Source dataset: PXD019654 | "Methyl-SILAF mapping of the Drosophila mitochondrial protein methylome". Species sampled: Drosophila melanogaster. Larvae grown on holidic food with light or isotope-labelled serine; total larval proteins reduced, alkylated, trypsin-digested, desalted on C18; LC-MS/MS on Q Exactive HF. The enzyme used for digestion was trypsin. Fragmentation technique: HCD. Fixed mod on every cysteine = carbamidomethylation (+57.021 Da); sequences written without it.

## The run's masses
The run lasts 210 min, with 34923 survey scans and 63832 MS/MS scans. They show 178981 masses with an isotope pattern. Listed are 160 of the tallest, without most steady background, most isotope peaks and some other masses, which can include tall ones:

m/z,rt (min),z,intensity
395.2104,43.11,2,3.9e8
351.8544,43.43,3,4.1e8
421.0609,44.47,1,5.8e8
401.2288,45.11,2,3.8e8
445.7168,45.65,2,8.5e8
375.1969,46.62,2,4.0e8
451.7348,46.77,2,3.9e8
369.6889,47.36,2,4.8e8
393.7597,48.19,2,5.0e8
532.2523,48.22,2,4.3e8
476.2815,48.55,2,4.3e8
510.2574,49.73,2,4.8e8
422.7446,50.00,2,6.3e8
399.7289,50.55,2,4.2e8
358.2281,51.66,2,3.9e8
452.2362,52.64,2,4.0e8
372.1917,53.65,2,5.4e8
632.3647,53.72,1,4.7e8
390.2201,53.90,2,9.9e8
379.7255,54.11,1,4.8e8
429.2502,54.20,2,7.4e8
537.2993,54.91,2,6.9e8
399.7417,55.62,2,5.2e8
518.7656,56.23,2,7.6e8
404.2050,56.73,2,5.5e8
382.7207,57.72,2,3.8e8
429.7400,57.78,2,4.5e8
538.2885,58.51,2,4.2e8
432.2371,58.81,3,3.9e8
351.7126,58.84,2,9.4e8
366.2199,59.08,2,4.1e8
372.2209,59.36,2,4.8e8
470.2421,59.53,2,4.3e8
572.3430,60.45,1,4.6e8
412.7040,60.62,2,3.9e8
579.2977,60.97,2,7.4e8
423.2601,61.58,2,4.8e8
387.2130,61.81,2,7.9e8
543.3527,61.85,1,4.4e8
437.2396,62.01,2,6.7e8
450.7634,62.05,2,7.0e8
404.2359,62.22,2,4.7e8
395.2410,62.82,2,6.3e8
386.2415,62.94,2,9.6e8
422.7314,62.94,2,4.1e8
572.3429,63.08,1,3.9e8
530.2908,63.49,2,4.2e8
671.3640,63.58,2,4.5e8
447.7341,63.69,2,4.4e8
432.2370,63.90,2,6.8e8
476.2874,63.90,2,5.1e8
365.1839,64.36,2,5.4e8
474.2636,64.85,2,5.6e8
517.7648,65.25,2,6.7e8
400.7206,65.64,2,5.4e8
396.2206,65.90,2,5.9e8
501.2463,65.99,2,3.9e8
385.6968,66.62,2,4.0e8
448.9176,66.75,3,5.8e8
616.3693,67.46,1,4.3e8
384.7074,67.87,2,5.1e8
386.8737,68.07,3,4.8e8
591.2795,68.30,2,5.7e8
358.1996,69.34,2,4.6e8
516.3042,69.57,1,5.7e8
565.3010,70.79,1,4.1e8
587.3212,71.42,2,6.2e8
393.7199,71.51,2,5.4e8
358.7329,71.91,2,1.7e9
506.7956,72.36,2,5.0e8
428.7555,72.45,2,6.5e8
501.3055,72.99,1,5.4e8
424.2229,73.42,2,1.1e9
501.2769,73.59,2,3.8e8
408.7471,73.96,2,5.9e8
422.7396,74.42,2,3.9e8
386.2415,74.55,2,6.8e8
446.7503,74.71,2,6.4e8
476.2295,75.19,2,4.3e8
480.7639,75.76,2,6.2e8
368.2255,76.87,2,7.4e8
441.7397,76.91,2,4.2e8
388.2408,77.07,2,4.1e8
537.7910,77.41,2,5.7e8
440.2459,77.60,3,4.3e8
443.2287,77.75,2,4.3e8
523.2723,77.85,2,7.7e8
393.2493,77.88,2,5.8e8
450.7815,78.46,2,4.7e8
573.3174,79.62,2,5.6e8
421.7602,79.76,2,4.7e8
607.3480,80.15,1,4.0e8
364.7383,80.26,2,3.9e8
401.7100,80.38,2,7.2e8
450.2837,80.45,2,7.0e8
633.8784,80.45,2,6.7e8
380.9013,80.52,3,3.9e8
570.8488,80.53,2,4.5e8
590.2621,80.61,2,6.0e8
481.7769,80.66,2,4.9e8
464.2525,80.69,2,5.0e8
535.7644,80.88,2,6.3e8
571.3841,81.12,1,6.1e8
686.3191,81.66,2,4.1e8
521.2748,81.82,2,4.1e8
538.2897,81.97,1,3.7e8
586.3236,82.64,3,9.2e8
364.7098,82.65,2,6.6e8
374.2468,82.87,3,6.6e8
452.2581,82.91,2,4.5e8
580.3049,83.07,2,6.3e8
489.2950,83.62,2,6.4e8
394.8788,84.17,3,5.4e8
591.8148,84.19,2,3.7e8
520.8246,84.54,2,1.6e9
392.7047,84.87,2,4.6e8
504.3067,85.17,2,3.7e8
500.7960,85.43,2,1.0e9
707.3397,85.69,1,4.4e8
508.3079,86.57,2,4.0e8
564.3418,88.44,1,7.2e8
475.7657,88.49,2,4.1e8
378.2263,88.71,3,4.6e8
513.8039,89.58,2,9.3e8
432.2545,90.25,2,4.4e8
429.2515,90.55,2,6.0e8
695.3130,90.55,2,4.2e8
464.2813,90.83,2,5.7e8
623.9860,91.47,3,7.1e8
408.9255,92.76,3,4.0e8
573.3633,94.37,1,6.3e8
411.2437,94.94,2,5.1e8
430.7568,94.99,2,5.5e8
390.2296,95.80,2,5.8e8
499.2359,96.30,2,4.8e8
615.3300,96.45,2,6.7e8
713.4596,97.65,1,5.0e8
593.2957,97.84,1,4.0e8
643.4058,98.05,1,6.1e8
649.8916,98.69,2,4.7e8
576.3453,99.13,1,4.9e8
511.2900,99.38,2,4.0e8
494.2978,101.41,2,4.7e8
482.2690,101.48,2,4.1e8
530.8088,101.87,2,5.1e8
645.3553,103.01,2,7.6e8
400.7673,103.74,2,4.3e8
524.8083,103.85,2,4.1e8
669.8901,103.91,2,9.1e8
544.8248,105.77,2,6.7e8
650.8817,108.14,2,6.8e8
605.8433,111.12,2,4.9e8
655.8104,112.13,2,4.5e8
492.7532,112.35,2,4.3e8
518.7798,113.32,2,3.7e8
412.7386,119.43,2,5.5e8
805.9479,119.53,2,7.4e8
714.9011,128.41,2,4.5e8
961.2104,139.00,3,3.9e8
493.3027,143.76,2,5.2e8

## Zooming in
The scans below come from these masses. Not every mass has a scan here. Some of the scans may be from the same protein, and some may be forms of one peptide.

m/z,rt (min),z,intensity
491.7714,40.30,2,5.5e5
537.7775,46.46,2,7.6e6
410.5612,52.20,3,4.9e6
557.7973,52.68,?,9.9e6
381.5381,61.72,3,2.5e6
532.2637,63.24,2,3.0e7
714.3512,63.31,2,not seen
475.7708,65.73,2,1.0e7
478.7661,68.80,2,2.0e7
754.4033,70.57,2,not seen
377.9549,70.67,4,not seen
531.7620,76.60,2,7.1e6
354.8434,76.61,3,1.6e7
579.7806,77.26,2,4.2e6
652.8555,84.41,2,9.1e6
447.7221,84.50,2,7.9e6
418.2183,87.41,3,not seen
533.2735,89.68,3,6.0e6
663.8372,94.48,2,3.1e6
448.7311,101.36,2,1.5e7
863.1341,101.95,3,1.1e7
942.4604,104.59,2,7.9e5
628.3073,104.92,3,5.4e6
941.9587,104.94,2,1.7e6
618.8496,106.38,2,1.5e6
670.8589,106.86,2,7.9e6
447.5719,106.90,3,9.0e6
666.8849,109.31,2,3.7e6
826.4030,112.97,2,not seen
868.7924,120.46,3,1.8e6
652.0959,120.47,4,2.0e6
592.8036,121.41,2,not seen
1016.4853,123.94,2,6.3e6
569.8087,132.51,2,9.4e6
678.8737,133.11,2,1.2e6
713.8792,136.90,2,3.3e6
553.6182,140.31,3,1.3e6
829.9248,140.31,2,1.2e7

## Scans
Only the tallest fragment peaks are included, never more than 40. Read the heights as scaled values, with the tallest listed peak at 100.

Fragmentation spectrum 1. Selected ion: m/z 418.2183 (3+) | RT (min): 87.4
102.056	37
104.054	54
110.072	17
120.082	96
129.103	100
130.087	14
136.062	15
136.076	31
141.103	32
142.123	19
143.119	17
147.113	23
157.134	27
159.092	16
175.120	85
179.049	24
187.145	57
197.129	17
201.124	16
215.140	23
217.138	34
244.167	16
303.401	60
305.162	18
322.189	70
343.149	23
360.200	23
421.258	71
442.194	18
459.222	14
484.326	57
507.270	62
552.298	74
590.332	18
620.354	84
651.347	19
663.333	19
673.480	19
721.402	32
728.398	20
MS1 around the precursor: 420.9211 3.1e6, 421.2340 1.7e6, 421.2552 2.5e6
Assigned peaks:
| m/z | ion |
|---|---|
| 102.056 | imm(E) |
| 104.054 | imm(M) |
| 120.082 | imm(F) |
| 175.120 | y1 |
| 305.162 | y2-NH3 |
| 322.189 | y2 |
| 421.258 | y3 |
| 442.194 | b4-NH3 |
| 459.222 | b4 |
| 552.298 | y4 |
| 663.333 | y5-H2O |
Peptide candidates:
1) NTKDIEMVFR 99%
Protein: Probable cytochrome P450 12d1 proximal, mitochondrial (Cyp12d1-p, P82712) (or a close relative)

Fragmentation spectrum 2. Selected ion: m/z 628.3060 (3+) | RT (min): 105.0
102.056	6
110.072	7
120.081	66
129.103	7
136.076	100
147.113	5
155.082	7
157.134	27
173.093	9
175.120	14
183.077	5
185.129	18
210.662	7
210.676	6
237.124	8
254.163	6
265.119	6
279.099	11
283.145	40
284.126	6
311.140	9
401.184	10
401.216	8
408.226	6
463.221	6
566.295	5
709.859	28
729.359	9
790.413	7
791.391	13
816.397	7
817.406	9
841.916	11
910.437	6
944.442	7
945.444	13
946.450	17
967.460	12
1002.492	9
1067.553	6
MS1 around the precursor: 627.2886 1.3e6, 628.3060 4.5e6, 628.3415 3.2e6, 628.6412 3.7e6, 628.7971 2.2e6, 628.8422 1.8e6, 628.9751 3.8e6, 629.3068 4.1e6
Assigned peaks:
| m/z | ion |
|---|---|
| 102.056 | a1 |
| 120.081 | imm(F) |
| 136.076 | imm(Y) |
| 173.093 | a2 |
| 175.120 | y1 |
| 183.077 | b2-H2O |
| 237.124 | int(TY-CO) |
| 254.163 | int(PR) |
| 265.119 | int(TY) |
| 284.126 | b3-H2O |
| 401.216 | y3 |
| 709.859 | y11^2 |
| 790.413 | y6 |
| 791.391 | y12^2 |
| 841.916 | y13^2 |
| 1002.492 | y8 |
Peptide candidates:
1) EATYYPRPDEFLPER 99%
Protein: Probable cytochrome P450 12d1 proximal, mitochondrial (Cyp12d1-p, P82712) (or a close relative)

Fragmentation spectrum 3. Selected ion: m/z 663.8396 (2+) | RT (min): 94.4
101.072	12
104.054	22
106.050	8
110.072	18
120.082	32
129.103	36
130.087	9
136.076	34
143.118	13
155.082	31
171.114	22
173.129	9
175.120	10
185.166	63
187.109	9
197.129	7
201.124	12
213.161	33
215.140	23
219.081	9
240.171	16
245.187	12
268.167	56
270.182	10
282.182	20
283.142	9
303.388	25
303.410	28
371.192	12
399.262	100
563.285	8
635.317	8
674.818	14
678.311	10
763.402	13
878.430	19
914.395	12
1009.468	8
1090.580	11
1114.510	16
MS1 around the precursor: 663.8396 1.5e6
Assigned peaks: nothing assigned
Peptide candidates: no confident match

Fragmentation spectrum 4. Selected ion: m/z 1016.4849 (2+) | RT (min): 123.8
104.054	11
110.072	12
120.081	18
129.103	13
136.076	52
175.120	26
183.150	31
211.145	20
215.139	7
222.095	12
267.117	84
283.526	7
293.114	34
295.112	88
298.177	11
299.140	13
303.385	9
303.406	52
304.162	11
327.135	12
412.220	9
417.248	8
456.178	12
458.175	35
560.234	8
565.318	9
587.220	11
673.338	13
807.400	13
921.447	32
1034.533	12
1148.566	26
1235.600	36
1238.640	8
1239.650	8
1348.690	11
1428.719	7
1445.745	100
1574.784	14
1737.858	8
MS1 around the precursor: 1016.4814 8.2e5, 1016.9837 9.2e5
Assigned peaks:
| m/z | ion |
|---|---|
| 104.054 | imm(M) |
| 120.081 | imm(F) |
| 136.076 | imm(Y) |
| 175.120 | y1 |
| 183.150 | int(PL-CO) |
| 211.145 | int(PL) |
| 267.117 | a2 |
| 293.114 | int(YE) |
| 295.112 | b2 |
| 298.177 | int(PLS) |
| 299.140 | int(YY-CO) |
| 304.162 | y2 |
| 327.135 | int(YY) |
| 412.220 | int(PLSN) |
| 417.248 | y3 |
| 456.178 | int(YYE) |
| 458.175 | b3 |
| 587.220 | b4 |
| 807.400 | y6 |
| 921.447 | y7 |
| 1034.533 | y8 |
| 1148.566 | y9 |
| 1235.600 | y10 |
| 1348.690 | y11 |
| 1428.719 | y12-NH3 |
| 1445.745 | y12 |
| 1574.784 | y13 |
| 1737.858 | y14 |
Peptide candidates:
1) MYYEPLSNINNEFIER 99%
Protein: Probable cytochrome P450 12d1 proximal, mitochondrial (Cyp12d1-p, P82712) (or a close relative)

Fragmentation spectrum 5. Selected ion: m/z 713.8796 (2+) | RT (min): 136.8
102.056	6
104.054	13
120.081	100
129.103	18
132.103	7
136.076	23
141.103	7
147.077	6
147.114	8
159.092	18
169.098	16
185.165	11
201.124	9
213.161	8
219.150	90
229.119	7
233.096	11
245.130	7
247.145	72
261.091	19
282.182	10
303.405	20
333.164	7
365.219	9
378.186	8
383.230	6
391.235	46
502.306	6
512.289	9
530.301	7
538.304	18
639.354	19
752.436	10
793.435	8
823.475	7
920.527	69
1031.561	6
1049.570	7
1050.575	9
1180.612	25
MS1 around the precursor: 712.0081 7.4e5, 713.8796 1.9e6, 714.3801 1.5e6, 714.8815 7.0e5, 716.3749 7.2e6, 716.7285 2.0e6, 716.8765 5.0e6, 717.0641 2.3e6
Assigned peaks:
| m/z | ion |
|---|---|
| 102.056 | imm(E) |
| 104.054 | imm(M) |
| 120.081 | imm(F) |
| 129.103 | y1-H2O |
| 141.103 | int(PA-CO) |
| 147.114 | y1 |
| 169.098 | int(PA) |
| 219.150 | a2 |
| 233.096 | int(ME-CO) |
| 245.130 | int(FP) |
| 247.145 | b2 |
| 261.091 | int(ME) |
| 282.182 | int(PAI) |
| 378.186 | b3 |
| 383.230 | int(PAIT) |
| 391.235 | y3 |
| 530.301 | int(PAITF) |
| 538.304 | y4 |
| 639.354 | y5 |
| 752.436 | y6 |
| 823.475 | y7 |
| 920.527 | y8 |
| 1031.561 | y9-H2O |
| 1049.570 | y9 |
| 1180.612 | y10 |
Peptide candidates:
1) FVMEPAITFPFK 99%
Protein: Probable cytochrome P450 12d1 proximal, mitochondrial (Cyp12d1-p, P82712)

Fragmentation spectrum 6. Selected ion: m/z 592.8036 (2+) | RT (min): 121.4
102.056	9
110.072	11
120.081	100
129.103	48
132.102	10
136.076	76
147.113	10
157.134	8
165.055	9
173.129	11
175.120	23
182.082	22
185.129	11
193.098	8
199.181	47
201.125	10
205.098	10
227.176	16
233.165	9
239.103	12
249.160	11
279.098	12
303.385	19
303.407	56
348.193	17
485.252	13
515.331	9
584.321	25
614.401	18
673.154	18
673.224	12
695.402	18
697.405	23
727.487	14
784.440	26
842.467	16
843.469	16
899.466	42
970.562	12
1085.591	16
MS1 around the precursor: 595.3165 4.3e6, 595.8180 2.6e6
Assigned peaks:
| m/z | ion |
|---|---|
| 120.081 | imm(F) |
| 136.076 | imm(Y) |
| 175.120 | y1 |
| 485.252 | y3 |
| 584.321 | y4 |
| 697.405 | y5 |
| 784.440 | y6 |
| 899.466 | y7 |
Peptide candidates:
1) DGLDSIVYFR 99%
Protein: Probable cytochrome P450 12d1 proximal, mitochondrial (Cyp12d1-p, P82712) (or a close relative)

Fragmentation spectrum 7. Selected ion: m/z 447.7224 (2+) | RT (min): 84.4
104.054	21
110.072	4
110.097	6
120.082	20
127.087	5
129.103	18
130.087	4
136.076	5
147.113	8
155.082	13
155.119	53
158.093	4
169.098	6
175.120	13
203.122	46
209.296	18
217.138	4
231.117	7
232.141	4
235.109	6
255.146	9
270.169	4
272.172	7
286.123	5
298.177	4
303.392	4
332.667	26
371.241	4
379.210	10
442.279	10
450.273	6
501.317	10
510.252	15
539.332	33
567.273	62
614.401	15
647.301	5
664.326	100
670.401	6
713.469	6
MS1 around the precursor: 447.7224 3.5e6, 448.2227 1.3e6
Assigned peaks:
| m/z | ion |
|---|---|
| 104.054 | imm(M) |
| 120.082 | imm(F) |
| 127.087 | int(PG-CO) |
| 155.082 | int(PG) |
| 158.093 | y1-NH3 |
| 175.120 | y1 |
| 203.122 | a2 |
| 231.117 | b2 |
| 232.141 | y2 |
| 286.123 | int(MPG) |
| 332.667 | y6^2 |
| 379.210 | y3 |
| 510.252 | y4 |
| 567.273 | y5 |
| 647.301 | y6-NH3 |
| 664.326 | y6 |
Peptide candidates:
1) VMPGMFGR 99%
Protein: Probable cytochrome P450 12d1 proximal, mitochondrial (Cyp12d1-p, P82712) (or a close relative)

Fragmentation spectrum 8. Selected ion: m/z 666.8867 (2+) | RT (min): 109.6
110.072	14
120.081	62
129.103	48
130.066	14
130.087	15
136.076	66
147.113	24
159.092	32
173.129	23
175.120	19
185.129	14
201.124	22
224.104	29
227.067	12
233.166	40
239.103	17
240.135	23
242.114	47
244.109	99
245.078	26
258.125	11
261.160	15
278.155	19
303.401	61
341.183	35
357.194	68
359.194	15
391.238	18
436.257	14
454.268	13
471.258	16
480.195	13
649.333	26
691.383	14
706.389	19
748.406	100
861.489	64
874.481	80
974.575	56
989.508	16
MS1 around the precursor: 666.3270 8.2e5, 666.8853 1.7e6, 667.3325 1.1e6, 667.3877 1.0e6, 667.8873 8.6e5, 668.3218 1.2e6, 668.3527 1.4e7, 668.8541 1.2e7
Assigned peaks:
| m/z | ion |
|---|---|
| 129.103 | y1-H2O |
| 130.087 | y1-NH3 |
| 147.113 | y1 |
| 242.114 | b3-H2O |
| 278.155 | y2 |
| 341.183 | b4-H2O |
| 359.194 | b4 |
| 391.238 | y3 |
| 454.268 | b5-H2O |
| 691.383 | y6 |
| 748.406 | y7 |
| 861.489 | y8 |
| 974.575 | y9 |
Peptide candidates:
1) GTTVLLGSNVLMK 99%
Protein: Probable cytochrome P450 12d1 proximal, mitochondrial (Cyp12d1-p, P82712) (or a close relative)

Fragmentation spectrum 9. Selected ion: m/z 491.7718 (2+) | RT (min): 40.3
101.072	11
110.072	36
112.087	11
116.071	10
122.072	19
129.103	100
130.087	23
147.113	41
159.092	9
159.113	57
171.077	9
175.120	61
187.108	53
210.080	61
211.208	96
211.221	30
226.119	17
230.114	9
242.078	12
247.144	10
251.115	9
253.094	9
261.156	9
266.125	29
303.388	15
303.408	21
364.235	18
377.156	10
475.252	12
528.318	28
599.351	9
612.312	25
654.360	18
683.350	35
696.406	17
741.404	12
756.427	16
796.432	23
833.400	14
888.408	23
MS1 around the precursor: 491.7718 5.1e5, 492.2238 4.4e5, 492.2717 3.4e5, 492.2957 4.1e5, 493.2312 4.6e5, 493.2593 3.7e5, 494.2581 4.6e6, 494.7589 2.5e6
Assigned peaks:
| m/z | ion |
|---|---|
| 101.072 | imm(Q) |
| 110.072 | imm(H) |
| 129.103 | y1-H2O |
| 130.087 | y1-NH3 |
| 147.113 | y1 |
| 159.113 | a2 |
| 187.108 | b2 |
| 475.252 | y4 |
| 612.312 | y5 |
| 683.350 | y6 |
| 796.432 | y7 |
Peptide candidates:
1) SVLAHEQAK 99%
Protein: Probable cytochrome P450 12d1 proximal, mitochondrial (Cyp12d1-p, P82712) (or a close relative)

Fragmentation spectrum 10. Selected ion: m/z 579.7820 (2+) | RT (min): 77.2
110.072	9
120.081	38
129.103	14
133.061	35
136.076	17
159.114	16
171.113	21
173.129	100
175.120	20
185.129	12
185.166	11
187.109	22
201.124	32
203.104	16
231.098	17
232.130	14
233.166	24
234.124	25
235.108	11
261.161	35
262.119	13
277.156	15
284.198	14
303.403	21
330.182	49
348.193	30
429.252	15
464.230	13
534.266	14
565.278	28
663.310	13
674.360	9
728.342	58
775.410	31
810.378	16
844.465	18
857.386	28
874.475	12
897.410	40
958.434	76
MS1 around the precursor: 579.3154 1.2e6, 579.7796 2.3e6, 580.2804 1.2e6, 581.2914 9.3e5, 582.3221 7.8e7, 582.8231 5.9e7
Assigned peaks:
| m/z | ion |
|---|---|
| 136.076 | imm(Y) |
| 173.129 | a2 |
| 175.120 | y1 |
| 201.124 | b2 |
| 464.230 | y4 |
| 565.278 | y5 |
| 728.342 | y6 |
| 857.386 | y7 |
| 958.434 | y8 |
Peptide candidates:
1) SITEYTSAMR 99%
Protein: Probable cytochrome P450 12d1 proximal, mitochondrial (Cyp12d1-p, P82712) (or a close relative)

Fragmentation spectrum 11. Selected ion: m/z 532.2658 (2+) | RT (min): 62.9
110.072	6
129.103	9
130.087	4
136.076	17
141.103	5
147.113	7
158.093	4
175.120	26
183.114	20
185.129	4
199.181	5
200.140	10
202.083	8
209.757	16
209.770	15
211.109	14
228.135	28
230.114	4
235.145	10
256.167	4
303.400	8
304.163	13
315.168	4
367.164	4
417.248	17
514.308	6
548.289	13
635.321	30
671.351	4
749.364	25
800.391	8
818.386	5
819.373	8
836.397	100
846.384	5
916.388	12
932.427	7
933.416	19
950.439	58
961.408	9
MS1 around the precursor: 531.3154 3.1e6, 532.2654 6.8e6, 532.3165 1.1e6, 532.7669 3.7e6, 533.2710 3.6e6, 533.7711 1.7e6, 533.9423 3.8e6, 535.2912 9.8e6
Assigned peaks:
| m/z | ion |
|---|---|
| 158.093 | y1-NH3 |
| 175.120 | y1 |
| 200.140 | a2 |
| 202.083 | int(NS) |
| 211.109 | b2-NH3 |
| 228.135 | b2 |
| 304.163 | y2 |
| 315.168 | b3 |
| 417.248 | y3 |
| 548.289 | y4 |
| 635.321 | y5 |
| 749.364 | y6 |
| 818.386 | y7-H2O |
| 819.373 | y7-NH3 |
| 836.397 | y7 |
| 932.427 | y8-H2O |
| 933.416 | y8-NH3 |
| 950.439 | y8 |
Peptide candidates:
1) INSNSMLER 99%
Protein: Probable cytochrome P450 12d1 proximal, mitochondrial (Cyp12d1-p, P82712) (or a close relative)

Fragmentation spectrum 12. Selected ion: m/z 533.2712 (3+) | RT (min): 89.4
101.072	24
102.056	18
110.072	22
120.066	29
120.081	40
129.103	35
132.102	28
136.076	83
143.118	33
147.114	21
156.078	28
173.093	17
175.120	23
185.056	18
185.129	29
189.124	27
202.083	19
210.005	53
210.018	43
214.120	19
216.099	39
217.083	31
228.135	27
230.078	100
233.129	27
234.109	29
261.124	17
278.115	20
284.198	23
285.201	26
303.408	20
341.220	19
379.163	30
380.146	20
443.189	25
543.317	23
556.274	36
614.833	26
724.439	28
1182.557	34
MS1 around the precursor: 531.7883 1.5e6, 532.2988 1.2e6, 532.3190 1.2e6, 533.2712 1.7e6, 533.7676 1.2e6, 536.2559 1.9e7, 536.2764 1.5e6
Assigned peaks:
| m/z | ion |
|---|---|
| 101.072 | imm(Q) |
| 102.056 | a1 |
| 110.072 | imm(H) |
| 132.102 | y1 |
| 136.076 | imm(Y) |
| 189.124 | y2 |
| 1182.557 | b10 |
Peptide candidates:
1) EHVRPDVYGEVQGL 35%
Protein: Probable cytochrome P450 12d1 proximal, mitochondrial (Cyp12d1-p, P82712) (or a close relative), if the peptide is right

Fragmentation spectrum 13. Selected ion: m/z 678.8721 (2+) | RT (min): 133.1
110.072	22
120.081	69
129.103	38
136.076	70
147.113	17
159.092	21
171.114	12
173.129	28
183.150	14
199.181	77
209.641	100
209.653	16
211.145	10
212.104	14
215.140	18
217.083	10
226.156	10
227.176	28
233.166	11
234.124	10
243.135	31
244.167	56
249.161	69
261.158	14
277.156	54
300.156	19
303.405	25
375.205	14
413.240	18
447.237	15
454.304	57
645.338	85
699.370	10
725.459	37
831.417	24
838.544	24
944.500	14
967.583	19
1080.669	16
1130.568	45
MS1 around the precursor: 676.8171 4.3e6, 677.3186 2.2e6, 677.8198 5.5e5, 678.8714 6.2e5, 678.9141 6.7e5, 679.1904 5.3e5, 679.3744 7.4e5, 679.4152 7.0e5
Assigned peaks:
| m/z | ion |
|---|---|
| 129.103 | y1-H2O |
| 147.113 | y1 |
| 159.092 | imm(W) |
| 199.181 | a2 |
| 227.176 | b2 |
| 261.158 | y3 |
| 300.156 | int(LGE) |
| 413.240 | b4 |
| 447.237 | y4 |
| 645.338 | y6 |
| 831.417 | y7 |
| 944.500 | y8 |
| 1130.568 | y10 |
Peptide candidates:
1) ILGELWPTWGGK 99%
Protein: ATP-binding cassette sub-family D member 3 (Abcd3, Q9VWC8)
Likely interfering peptide: YLIEIGTIPLPK, charge 2, m/z 678.91; its peaks: y2 244.167, b2 277.156, y4 454.304, y7 725.459, y8 838.544, y9 967.583, y10 1080.669

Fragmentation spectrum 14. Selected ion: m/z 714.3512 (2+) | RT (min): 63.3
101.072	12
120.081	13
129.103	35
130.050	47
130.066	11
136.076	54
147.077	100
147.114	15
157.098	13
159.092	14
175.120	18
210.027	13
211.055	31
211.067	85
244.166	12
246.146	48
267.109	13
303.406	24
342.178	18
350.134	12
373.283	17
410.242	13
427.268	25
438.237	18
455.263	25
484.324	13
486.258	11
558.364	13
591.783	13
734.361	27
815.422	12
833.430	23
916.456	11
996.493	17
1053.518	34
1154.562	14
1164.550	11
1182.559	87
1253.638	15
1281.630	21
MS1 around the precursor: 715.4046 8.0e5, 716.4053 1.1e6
Assigned peaks:
| m/z | ion |
|---|---|
| 101.072 | imm(Q) |
| 130.050 | y1-NH3 |
| 136.076 | imm(Y) |
| 147.077 | y1 |
| 246.146 | y2 |
| 267.109 | b2 |
| 350.134 | int(YGE) |
| 591.783 | b10^2 |
| 734.361 | b6 |
| 815.422 | b7-H2O |
| 833.430 | b7 |
| 996.493 | b8 |
| 1053.518 | b9 |
| 1154.562 | a10 |
| 1164.550 | b10-H2O |
| 1182.559 | b10 |
| 1253.638 | a11 |
| 1281.630 | b11 |
Peptide candidates:
1) EHVRPDVYGEVQ 99%
Protein: Probable cytochrome P450 12d1 proximal, mitochondrial (Cyp12d1-p, P82712) (or a close relative)

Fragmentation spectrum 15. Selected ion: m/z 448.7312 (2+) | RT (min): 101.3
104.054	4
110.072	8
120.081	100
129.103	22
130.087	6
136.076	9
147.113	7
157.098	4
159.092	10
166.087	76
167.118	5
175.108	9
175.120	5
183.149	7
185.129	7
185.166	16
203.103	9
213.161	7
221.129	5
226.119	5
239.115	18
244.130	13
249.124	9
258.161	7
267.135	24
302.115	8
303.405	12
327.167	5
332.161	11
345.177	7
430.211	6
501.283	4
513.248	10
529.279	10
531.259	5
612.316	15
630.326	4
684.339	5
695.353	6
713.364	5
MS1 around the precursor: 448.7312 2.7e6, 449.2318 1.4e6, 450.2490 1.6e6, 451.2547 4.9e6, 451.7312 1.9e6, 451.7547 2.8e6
Assigned peaks:
| m/z | ion |
|---|---|
| 120.081 | imm(F) |
| 159.092 | imm(W) |
| 166.087 | y1 |
| 175.108 | int(TT-CO) |
| 203.103 | int(TT) |
| 226.119 | b2-H2O |
| 244.130 | b2 |
| 249.124 | y2-H2O |
| 267.135 | y2 |
| 302.115 | int(DW) |
| 430.211 | b3 |
| 501.283 | a4 |
| 529.279 | b4 |
| 612.316 | b5-H2O |
| 630.326 | b5 |
| 713.364 | b6-H2O |
Peptide candidates:
1) KDWVTTF 98%
Protein: Probable cytochrome P450 12d1 proximal, mitochondrial (Cyp12d1-p, P82712) (or a close relative)

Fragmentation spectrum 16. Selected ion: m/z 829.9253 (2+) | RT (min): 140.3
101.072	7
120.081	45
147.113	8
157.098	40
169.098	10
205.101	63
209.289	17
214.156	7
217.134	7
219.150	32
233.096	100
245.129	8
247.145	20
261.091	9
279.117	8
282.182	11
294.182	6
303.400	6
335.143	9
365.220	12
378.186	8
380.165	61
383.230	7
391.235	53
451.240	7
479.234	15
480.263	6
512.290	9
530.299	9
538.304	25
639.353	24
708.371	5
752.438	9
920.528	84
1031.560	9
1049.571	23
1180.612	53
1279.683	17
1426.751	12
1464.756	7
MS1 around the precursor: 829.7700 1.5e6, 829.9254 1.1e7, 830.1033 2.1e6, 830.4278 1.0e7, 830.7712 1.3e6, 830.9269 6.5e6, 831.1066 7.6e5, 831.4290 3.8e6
Against scan 5, the neutral mass is about 232.09 Da heavier. Recurring here: that scan's y1, y3, y4, y5, y6, y8, y9 and y10. Shifted by that mass: scan 5's b2 to 479.234 (b4 here).
Assigned peaks:
| m/z | ion |
|---|---|
| 120.081 | imm(F) |
| 147.113 | y1 |
| 169.098 | int(PA) |
| 205.101 | a2 |
| 217.134 | int(FP-CO) |
| 219.150 | int(FV-CO) |
| 233.096 | b2 |
| 245.129 | int(FP) |
| 247.145 | int(FV) |
| 261.091 | int(ME) |
| 279.117 | int(MF) |
| 282.182 | int(PAI) |
| 294.182 | y2 |
| 378.186 | int(MFV) |
| 380.165 | b3 |
| 383.230 | int(PAIT) |
| 391.235 | y3 |
| 451.240 | a4 |
| 479.234 | b4 |
| 530.299 | int(PAITF) |
| 538.304 | y4 |
| 639.353 | y5 |
| 752.438 | y6 |
| 920.528 | y8 |
| 1031.560 | y9-H2O |
| 1049.571 | y9 |
| 1180.612 | y10 |
| 1279.683 | y11 |
| 1426.751 | y12 |
Peptide candidates:
1) TMFVMEPAITFPFK 99%
Protein: Probable cytochrome P450 12d1 proximal, mitochondrial (Cyp12d1-p, P82712)

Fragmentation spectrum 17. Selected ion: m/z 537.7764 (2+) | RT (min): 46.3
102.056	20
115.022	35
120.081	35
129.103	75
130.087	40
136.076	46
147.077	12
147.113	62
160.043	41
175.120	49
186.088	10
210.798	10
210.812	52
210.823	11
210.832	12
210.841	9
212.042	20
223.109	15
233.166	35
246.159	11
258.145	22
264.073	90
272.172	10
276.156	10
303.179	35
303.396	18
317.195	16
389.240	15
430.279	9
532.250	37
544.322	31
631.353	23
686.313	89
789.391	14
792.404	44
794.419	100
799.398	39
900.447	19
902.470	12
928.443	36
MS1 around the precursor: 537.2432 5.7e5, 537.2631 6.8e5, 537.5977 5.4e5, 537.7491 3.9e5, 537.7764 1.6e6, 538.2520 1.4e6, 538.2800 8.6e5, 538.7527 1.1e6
Assigned peaks:
| m/z | ion |
|---|---|
| 102.056 | imm(E) |
| 129.103 | y1-H2O |
| 130.087 | y1-NH3 |
| 147.113 | y1 |
| 258.145 | b2 |
| 276.156 | y2 |
| 389.240 | y3 |
| 686.313 | b6 |
| 799.398 | b7 |
| 900.447 | a8 |
| 928.443 | b8 |
Peptide candidates:
1) KENQDALEK 95%
Protein: Probable cytochrome P450 12d1 proximal, mitochondrial (Cyp12d1-p, P82712) (or a close relative)

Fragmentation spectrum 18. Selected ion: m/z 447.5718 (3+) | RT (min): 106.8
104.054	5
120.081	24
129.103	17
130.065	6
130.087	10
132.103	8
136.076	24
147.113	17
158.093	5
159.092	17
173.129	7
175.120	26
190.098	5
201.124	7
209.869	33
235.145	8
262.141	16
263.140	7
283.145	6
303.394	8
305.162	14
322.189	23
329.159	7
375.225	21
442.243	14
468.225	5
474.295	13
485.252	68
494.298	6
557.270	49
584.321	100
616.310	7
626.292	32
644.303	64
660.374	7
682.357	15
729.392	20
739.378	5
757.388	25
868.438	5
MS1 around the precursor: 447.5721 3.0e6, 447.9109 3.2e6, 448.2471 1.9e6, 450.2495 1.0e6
Compared with scan 6, the neutral mass is about 156.10 Da heavier. Recurring here: scan 6's y1, y3 and y4.
Assigned peaks:
| m/z | ion |
|---|---|
| 120.081 | imm(F) |
| 136.076 | imm(Y) |
| 158.093 | y1-NH3 |
| 173.129 | int(SI-CO) |
| 175.120 | y1 |
| 201.124 | int(SI) |
| 235.145 | int(VY-CO) |
| 263.140 | int(VY) |
| 305.162 | y2-NH3 |
| 322.189 | y2 |
| 329.159 | b3 |
| 442.243 | b4 |
| 468.225 | y3-NH3 |
| 485.252 | y3 |
| 557.270 | b5 |
| 584.321 | y4 |
| 616.310 | a6 |
| 626.292 | b6-H2O |
| 644.303 | b6 |
| 729.392 | a7 |
| 739.378 | b7-H2O |
| 757.388 | b7 |
Peptide candidates:
1) RDGLDSIVYFR 99%
Protein: Probable cytochrome P450 12d1 proximal, mitochondrial (Cyp12d1-p, P82712) (or a close relative)

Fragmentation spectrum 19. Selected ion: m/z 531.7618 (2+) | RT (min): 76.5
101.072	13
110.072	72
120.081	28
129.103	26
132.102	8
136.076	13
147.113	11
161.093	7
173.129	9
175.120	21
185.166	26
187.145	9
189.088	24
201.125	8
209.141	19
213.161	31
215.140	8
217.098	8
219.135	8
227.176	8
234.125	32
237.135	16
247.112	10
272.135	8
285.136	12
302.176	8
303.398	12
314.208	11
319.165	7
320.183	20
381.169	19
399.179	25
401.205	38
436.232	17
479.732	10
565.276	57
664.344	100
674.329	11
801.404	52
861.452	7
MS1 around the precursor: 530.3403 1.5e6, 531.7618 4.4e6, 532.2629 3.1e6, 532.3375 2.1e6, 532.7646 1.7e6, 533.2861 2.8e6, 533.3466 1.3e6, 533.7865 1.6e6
Assigned peaks:
| m/z | ion |
|---|---|
| 110.072 | imm(H) |
| 120.081 | imm(F) |
| 175.120 | y1 |
| 209.141 | int(HV-CO) |
| 234.125 | a2 |
| 237.135 | int(HV) |
| 272.135 | y2-NH3 |
| 285.136 | int(FH) |
| 381.169 | b3-H2O |
| 399.179 | b3 |
| 401.205 | y6^2 |
| 436.232 | y3 |
| 565.276 | y4 |
| 664.344 | y5 |
| 801.404 | y6 |
Peptide candidates:
1) NFHVEFNR 99%
Protein: Probable cytochrome P450 12d1 proximal, mitochondrial (Cyp12d1-p, P82712) (or a close relative)

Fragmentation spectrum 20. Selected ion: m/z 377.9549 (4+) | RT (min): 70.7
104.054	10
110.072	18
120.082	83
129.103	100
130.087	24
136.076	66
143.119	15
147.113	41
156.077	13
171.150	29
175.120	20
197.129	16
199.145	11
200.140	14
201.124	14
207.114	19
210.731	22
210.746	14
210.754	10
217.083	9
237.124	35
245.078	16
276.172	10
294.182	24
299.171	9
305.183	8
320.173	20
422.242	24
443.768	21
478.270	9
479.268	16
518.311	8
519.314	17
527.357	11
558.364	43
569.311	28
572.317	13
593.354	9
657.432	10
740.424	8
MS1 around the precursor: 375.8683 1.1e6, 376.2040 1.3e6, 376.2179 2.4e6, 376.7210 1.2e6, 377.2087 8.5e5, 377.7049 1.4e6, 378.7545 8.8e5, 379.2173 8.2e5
Assigned peaks:
| m/z | ion |
|---|---|
| 120.082 | imm(F) |
| 129.103 | y1-H2O |
| 130.087 | y1-NH3 |
| 136.076 | imm(Y) |
| 147.113 | y1 |
| 237.124 | a2 |
| 276.172 | y2-H2O |
| 294.182 | y2 |
| 443.768 | y7^2 |
| 518.311 | y4-H2O |
| 519.314 | y4-H2O isotope |
| 593.354 | int(PRPNK) |
| 740.424 | int(PRPNKF) |
Peptide candidates:
1) TYDEIPRPNKFK selected as M+1 75%
Protein: Probable cytochrome P450 12d1 proximal, mitochondrial (Cyp12d1-p, P82712) (or a close relative), if the peptide is right

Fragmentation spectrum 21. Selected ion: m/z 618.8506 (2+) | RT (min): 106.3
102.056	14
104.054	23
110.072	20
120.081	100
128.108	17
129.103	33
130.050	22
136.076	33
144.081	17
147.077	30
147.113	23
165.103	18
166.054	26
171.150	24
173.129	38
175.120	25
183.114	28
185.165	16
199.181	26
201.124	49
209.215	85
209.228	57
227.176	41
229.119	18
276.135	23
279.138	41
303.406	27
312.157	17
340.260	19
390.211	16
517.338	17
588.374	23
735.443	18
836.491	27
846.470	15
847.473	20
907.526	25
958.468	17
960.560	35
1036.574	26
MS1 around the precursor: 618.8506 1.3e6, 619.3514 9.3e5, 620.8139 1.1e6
Assigned peaks: nothing assigned
Peptide candidates: no reliable match

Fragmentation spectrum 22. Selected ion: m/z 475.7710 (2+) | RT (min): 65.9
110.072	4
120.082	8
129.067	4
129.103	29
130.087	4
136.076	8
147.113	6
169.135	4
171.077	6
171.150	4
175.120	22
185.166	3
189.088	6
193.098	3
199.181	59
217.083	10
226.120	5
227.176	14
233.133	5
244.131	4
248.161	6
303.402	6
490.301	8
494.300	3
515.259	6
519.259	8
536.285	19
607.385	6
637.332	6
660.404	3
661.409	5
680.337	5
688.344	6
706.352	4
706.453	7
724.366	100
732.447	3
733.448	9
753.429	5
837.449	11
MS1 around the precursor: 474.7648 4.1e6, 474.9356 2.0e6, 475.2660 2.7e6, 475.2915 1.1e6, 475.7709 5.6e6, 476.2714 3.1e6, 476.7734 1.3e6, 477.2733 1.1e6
Assigned peaks:
| m/z | ion |
|---|---|
| 136.076 | imm(Y) |
| 171.077 | int(ST-H2O) |
| 175.120 | y1 |
| 189.088 | int(ST) |
| 199.181 | a2 |
| 227.176 | b2 |
| 494.300 | b5-H2O |
| 519.259 | y4-NH3 |
| 536.285 | y4 |
| 637.332 | y5 |
| 706.352 | y6-H2O |
| 724.366 | y6 |
| 837.449 | y7 |
Peptide candidates:
1) IISTPTYR 99%
Protein: Probable cytochrome P450 12d1 proximal, mitochondrial (Cyp12d1-p, P82712) (or a close relative)

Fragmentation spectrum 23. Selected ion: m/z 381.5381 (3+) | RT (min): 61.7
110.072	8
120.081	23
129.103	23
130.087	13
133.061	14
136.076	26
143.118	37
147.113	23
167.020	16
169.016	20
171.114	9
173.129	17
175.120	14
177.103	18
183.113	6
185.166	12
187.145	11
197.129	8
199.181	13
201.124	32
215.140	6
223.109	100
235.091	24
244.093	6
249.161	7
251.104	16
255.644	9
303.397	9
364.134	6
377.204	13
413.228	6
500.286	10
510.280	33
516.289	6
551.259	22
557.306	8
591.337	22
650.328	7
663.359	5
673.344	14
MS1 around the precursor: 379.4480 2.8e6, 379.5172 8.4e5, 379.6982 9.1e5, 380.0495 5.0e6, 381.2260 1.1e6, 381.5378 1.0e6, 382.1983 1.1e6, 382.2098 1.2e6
Assigned peaks:
| m/z | ion |
|---|---|
| 110.072 | imm(H) |
| 136.076 | imm(Y) |
| 175.120 | y1 |
| 244.093 | b2 |
| 255.644 | y4^2 |
| 413.228 | y3 |
| 510.280 | y4 |
| 673.344 | y5 |
Peptide candidates:
1) DQIIYPHTR 99%
Protein: ATP-binding cassette sub-family D member 3 (Abcd3, Q9VWC8)

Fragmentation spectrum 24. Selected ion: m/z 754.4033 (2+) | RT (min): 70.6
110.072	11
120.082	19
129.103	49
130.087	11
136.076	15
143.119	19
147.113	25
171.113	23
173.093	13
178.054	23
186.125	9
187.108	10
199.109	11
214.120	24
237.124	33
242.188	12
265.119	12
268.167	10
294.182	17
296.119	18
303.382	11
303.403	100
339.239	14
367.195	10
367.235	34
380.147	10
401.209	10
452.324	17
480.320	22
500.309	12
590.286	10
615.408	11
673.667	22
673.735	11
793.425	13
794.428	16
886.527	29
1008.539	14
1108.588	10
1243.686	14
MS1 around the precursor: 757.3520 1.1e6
Assigned peaks:
| m/z | ion |
|---|---|
| 120.082 | imm(F) |
| 129.103 | y1-H2O |
| 130.087 | y1-NH3 |
| 136.076 | imm(Y) |
| 147.113 | y1 |
| 237.124 | a2 |
| 265.119 | b2 |
| 294.182 | y2 |
| 380.147 | b3 |
| 500.309 | y8^2 |
| 886.527 | y7 |
| 1243.686 | y10 |
Peptide candidates:
1) TYDEIPRPNKFK 90%
Protein: Probable cytochrome P450 12d1 proximal, mitochondrial (Cyp12d1-p, P82712) (or a close relative)

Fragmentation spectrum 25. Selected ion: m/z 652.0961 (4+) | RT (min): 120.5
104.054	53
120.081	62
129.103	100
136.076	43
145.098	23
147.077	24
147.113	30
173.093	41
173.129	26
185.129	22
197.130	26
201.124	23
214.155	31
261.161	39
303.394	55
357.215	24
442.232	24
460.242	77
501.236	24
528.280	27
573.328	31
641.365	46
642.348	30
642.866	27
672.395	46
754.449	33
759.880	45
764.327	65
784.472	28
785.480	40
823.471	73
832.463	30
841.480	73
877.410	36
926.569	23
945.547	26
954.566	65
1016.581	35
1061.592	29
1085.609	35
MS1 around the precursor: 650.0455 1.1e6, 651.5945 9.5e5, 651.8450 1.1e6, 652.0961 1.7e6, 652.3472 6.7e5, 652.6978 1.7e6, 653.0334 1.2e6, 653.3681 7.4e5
Assigned peaks:
| m/z | ion |
|---|---|
| 104.054 | imm(M) |
| 129.103 | y1-H2O |
| 147.113 | y1 |
| 442.232 | int(PTKD) |
| 528.280 | b4 |
| 641.365 | b5 |
| 642.348 | int(PTKDSL) |
| 754.449 | b6 |
| 759.880 | y13^2 |
| 764.327 | y6 |
| 823.471 | b7-H2O |
| 841.480 | b7 |
| 877.410 | y7 |
| 926.569 | a8 |
| 954.566 | b8 |
| 1085.609 | b9 |
Peptide candidates:
1) LREELLSIMPTKDSLLNEENMK selected as M+2 90%
Protein: Probable cytochrome P450 12d1 proximal, mitochondrial (Cyp12d1-p, P82712) (or a close relative)

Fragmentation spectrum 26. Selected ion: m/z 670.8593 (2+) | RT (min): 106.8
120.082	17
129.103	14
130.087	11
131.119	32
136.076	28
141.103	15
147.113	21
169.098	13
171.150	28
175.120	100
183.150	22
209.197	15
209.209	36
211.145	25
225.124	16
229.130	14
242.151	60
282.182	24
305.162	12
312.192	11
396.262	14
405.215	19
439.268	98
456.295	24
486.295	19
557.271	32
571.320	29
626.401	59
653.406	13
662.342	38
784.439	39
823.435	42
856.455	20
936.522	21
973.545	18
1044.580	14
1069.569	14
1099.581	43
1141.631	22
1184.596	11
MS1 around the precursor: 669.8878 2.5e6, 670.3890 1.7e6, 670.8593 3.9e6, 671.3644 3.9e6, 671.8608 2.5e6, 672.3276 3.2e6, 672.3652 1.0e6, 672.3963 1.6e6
Assigned peaks:
| m/z | ion |
|---|---|
| 120.082 | imm(F) |
| 136.076 | imm(Y) |
| 175.120 | y1 |
| 305.162 | y2-NH3 |
| 557.271 | b5 |
| 662.342 | precursor-NH3^2 |
| 784.439 | y6 |
| 856.455 | b8 |
| 1069.569 | y9 |
| 1184.596 | y10 |
Peptide candidates:
1) RDGLDSIVYFR 90%
Protein: Probable cytochrome P450 12d1 proximal, mitochondrial (Cyp12d1-p, P82712) (or a close relative)

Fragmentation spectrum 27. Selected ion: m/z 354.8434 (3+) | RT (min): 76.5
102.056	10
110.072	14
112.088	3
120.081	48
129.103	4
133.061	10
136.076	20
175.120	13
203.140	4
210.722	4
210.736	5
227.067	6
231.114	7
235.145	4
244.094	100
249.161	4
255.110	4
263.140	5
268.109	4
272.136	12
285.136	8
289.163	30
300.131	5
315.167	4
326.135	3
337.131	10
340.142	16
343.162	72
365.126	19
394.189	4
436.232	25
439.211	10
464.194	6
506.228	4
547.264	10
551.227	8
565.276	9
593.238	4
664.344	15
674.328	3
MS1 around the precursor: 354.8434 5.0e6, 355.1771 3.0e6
Same neutral mass as scan 19, in a different charge state and at about the same time. Recurring here: that scan's y1, y3, y4 and y5.
Assigned peaks:
| m/z | ion |
|---|---|
| 102.056 | imm(E) |
| 110.072 | imm(H) |
| 112.088 | imm(R-NH3) |
| 120.081 | imm(F) |
| 175.120 | y1 |
| 272.136 | y2-NH3 |
| 289.163 | y2 |
| 436.232 | y3 |
| 547.264 | y4-H2O |
| 565.276 | y4 |
| 664.344 | y5 |
Peptide candidates:
1) NFHVEFNR 99%
Protein: Probable cytochrome P450 12d1 proximal, mitochondrial (Cyp12d1-p, P82712) (or a close relative)

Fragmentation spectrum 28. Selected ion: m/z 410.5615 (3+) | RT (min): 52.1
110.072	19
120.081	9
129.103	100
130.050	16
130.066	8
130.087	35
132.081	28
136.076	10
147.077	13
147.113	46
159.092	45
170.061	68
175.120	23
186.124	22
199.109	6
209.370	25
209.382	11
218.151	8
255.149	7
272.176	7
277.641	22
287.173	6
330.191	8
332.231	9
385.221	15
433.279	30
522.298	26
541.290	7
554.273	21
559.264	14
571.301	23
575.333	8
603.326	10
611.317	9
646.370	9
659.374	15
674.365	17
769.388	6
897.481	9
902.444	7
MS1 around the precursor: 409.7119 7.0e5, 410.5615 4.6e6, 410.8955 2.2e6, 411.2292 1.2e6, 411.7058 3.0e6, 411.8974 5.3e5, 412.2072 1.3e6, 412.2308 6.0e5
Assigned peaks:
| m/z | ion |
|---|---|
| 129.103 | y1-H2O |
| 130.087 | y1-NH3 |
| 147.113 | y1 |
| 159.092 | imm(W) |
| 272.176 | a2 |
| 277.641 | b4-NH3^2 |
| 287.173 | int(TGK) |
| 330.191 | y6^2 |
| 332.231 | y3 |
| 385.221 | int(LRD) |
| 433.279 | y4 |
| 522.298 | y9^2 |
| 554.273 | b4-NH3 |
| 571.301 | b4 |
| 659.374 | y6 |
Peptide candidates:
1) WLRDPETGKK 99%
Protein: Probable cytochrome P450 12d1 proximal, mitochondrial (Cyp12d1-p, P82712) (or a close relative)

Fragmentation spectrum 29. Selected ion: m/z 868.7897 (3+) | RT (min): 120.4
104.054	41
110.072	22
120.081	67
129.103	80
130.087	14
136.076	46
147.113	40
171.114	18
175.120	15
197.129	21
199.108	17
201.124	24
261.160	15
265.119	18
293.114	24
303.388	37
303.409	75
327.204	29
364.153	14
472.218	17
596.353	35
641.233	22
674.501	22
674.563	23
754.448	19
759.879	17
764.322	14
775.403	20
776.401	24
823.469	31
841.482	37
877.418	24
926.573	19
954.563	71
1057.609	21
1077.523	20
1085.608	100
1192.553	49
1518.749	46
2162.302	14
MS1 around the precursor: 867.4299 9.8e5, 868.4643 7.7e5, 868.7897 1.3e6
Assigned peaks:
| m/z | ion |
|---|---|
| 104.054 | imm(M) |
| 129.103 | y1-H2O |
| 130.087 | y1-NH3 |
| 147.113 | y1 |
| 171.114 | int(PT-CO) |
| 199.108 | int(PT) |
| 201.124 | int(LS) |
| 327.204 | int(PTK) |
| 754.448 | b6 |
| 759.879 | y13^2 |
| 764.322 | y6 |
| 823.469 | b7-H2O |
| 841.482 | b7 |
| 877.418 | y7 |
| 926.573 | a8 |
| 954.563 | b8 |
| 1057.609 | a9 |
| 1077.523 | y9 |
| 1085.608 | b9 |
| 1192.553 | y10 |
| 1518.749 | y13 |
Peptide candidates:
1) LREELLSIMPTKDSLLNEENMK selected as M+1 90%
Protein: Probable cytochrome P450 12d1 proximal, mitochondrial (Cyp12d1-p, P82712) (or a close relative)

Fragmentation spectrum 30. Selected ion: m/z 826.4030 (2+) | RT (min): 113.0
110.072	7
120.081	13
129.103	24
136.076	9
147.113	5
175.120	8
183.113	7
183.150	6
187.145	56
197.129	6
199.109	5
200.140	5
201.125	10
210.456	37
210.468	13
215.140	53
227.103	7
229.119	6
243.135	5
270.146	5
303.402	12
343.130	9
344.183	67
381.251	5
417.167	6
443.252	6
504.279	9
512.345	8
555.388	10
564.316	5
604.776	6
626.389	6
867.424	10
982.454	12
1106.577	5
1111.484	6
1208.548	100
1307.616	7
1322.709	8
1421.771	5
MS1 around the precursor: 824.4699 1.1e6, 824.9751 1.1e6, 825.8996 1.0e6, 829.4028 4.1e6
Assigned peaks:
| m/z | ion |
|---|---|
| 120.081 | imm(F) |
| 175.120 | y1 |
| 183.113 | int(IS-H2O) |
| 187.145 | a2 |
| 197.129 | b2-H2O |
| 199.109 | int(PE-CO) |
| 201.125 | int(IS) |
| 215.140 | b2 |
| 227.103 | int(PE) |
| 229.119 | int(EV) |
| 243.135 | int(LE) |
| 344.183 | b3 |
| 443.252 | b4 |
| 504.279 | y4 |
| 604.776 | y10^2 |
| 867.424 | y7 |
| 982.454 | y8 |
| 1111.484 | y9 |
| 1208.548 | y10 |
| 1307.616 | y11 |
Peptide candidates:
1) TLEVPEDFTDEISR selected as M+1 99%
Protein: Probable cytochrome P450 12d1 proximal, mitochondrial (Cyp12d1-p, P82712) (or a close relative)

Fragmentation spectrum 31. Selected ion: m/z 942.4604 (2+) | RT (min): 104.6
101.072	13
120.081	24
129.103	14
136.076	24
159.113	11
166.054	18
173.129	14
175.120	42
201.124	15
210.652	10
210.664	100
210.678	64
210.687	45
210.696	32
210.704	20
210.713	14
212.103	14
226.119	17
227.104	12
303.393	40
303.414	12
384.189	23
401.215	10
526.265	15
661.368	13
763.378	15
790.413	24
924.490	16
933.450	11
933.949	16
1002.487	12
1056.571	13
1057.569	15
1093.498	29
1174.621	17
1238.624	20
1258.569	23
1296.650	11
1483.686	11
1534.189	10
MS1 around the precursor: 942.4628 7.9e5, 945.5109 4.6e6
Assigned peaks:
| m/z | ion |
|---|---|
| 120.081 | imm(F) |
| 136.076 | imm(Y) |
| 175.120 | y1 |
| 384.189 | y3-NH3 |
| 401.215 | y3 |
| 661.368 | y5 |
| 790.413 | y6 |
| 933.450 | precursor-NH3^2 |
| 933.949 | precursor-NH3^2 isotope |
| 1002.487 | y8 |
| 1093.498 | b9 |
| 1238.624 | y10-NH3 |
Peptide candidates:
1) EATYYPRPDEFLPER selected as M+1 90%
Protein: Probable cytochrome P450 12d1 proximal, mitochondrial (Cyp12d1-p, P82712) (or a close relative)

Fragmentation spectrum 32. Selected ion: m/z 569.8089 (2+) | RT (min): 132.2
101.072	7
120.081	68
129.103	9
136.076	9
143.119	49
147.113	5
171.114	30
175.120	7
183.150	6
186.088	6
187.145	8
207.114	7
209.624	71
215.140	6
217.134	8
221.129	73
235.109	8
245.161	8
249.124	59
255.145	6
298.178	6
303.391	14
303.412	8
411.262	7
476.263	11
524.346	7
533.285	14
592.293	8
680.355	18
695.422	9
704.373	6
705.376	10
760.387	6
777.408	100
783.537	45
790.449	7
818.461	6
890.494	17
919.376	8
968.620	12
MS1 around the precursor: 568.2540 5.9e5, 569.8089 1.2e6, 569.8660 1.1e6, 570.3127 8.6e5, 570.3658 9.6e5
Assigned peaks:
| m/z | ion |
|---|---|
| 120.081 | imm(F) |
| 175.120 | y1 |
| 221.129 | a2 |
| 249.124 | b2 |
| 255.145 | y2-NH3 |
| 476.263 | y4 |
| 533.285 | y5 |
| 680.355 | y6 |
| 760.387 | y7-NH3 |
| 777.408 | y7 |
| 890.494 | y8 |
Peptide candidates:
1) TFLPFGFGPR 99%
Protein: Probable cytochrome P450 12d1 proximal, mitochondrial (Cyp12d1-p, P82712) (or a close relative)

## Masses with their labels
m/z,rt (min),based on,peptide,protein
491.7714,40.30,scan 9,SVLAHEQAK,Cyp12d1-p (or a close relative)
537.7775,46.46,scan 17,KENQDALEK,Cyp12d1-p (or a close relative)
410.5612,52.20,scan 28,WLRDPETGKK,Cyp12d1-p (or a close relative)
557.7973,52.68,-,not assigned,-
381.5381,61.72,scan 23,DQIIYPHTR,Abcd3
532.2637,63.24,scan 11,INSNSMLER,Cyp12d1-p (or a close relative)
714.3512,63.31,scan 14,EHVRPDVYGEVQ,Cyp12d1-p (or a close relative)
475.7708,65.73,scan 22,IISTPTYR,Cyp12d1-p (or a close relative)
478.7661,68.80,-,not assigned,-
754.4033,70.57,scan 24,TYDEIPRPNKFK,Cyp12d1-p (or a close relative)
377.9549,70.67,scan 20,TYDEIPRPNKFK selected as M+1 (uncertain),"Cyp12d1-p (or a close relative), if the peptide is right"
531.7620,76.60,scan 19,NFHVEFNR,Cyp12d1-p (or a close relative)
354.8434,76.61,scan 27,NFHVEFNR,Cyp12d1-p (or a close relative)
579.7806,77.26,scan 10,SITEYTSAMR,Cyp12d1-p (or a close relative)
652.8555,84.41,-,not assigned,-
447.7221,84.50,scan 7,VMPGMFGR,Cyp12d1-p (or a close relative)
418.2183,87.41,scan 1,NTKDIEMVFR,Cyp12d1-p (or a close relative)
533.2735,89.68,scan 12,EHVRPDVYGEVQGL (only a guess),"Cyp12d1-p (or a close relative), if the peptide is right"
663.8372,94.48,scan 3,not assigned,-
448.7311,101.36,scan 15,KDWVTTF,Cyp12d1-p (or a close relative)
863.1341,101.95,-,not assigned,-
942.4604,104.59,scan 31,EATYYPRPDEFLPER selected as M+1,Cyp12d1-p (or a close relative)
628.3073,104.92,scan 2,EATYYPRPDEFLPER,Cyp12d1-p (or a close relative)
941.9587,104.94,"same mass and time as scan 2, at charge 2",EATYYPRPDEFLPER,Cyp12d1-p (or a close relative)
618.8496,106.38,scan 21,not assigned,-
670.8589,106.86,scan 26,RDGLDSIVYFR,Cyp12d1-p (or a close relative)
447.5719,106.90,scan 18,RDGLDSIVYFR,Cyp12d1-p (or a close relative)
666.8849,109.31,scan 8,GTTVLLGSNVLMK,Cyp12d1-p (or a close relative)
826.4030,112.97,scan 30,TLEVPEDFTDEISR selected as M+1,Cyp12d1-p (or a close relative)
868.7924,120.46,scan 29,LREELLSIMPTKDSLLNEENMK selected as M+1,Cyp12d1-p (or a close relative)
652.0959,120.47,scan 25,LREELLSIMPTKDSLLNEENMK selected as M+2,Cyp12d1-p (or a close relative)
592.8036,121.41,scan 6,DGLDSIVYFR,Cyp12d1-p (or a close relative)
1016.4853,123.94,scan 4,MYYEPLSNINNEFIER,Cyp12d1-p (or a close relative)
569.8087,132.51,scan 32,TFLPFGFGPR,Cyp12d1-p (or a close relative)
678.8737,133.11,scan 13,ILGELWPTWGGK,Abcd3
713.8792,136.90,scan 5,FVMEPAITFPFK,Cyp12d1-p
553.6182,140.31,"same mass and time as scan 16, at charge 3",TMFVMEPAITFPFK,Cyp12d1-p
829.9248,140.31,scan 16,TMFVMEPAITFPFK,Cyp12d1-p

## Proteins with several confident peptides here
- Scans 1, 2, 4, 5, 6, 7, 8, 9, 10, 11, 14, 15, 16, 17, 18, 19, 22, 24, 25, 26, 27, 28, 29, 30, 31 and 32: 22 peptides of Probable cytochrome P450 12d1 proximal, mitochondrial (Cyp12d1-p, P82712). These scans cover residues 24-32, 41-52, 67-76, 84-108, 116-138, 167-182, 191-204, 257-264, 282-290, 298-306, 351-372, 412-449, 456-465, 487-494 and 502-515 of its 521 residues. 20 of the peptides could also come from a close relative. Scans 12 and 20 may belong here too.
- Scans 13 and 23: 2 peptides of ATP-binding cassette sub-family D member 3 (Abcd3, Q9VWC8). These scans cover residues 491-502 and 527-535 of its 665 residues.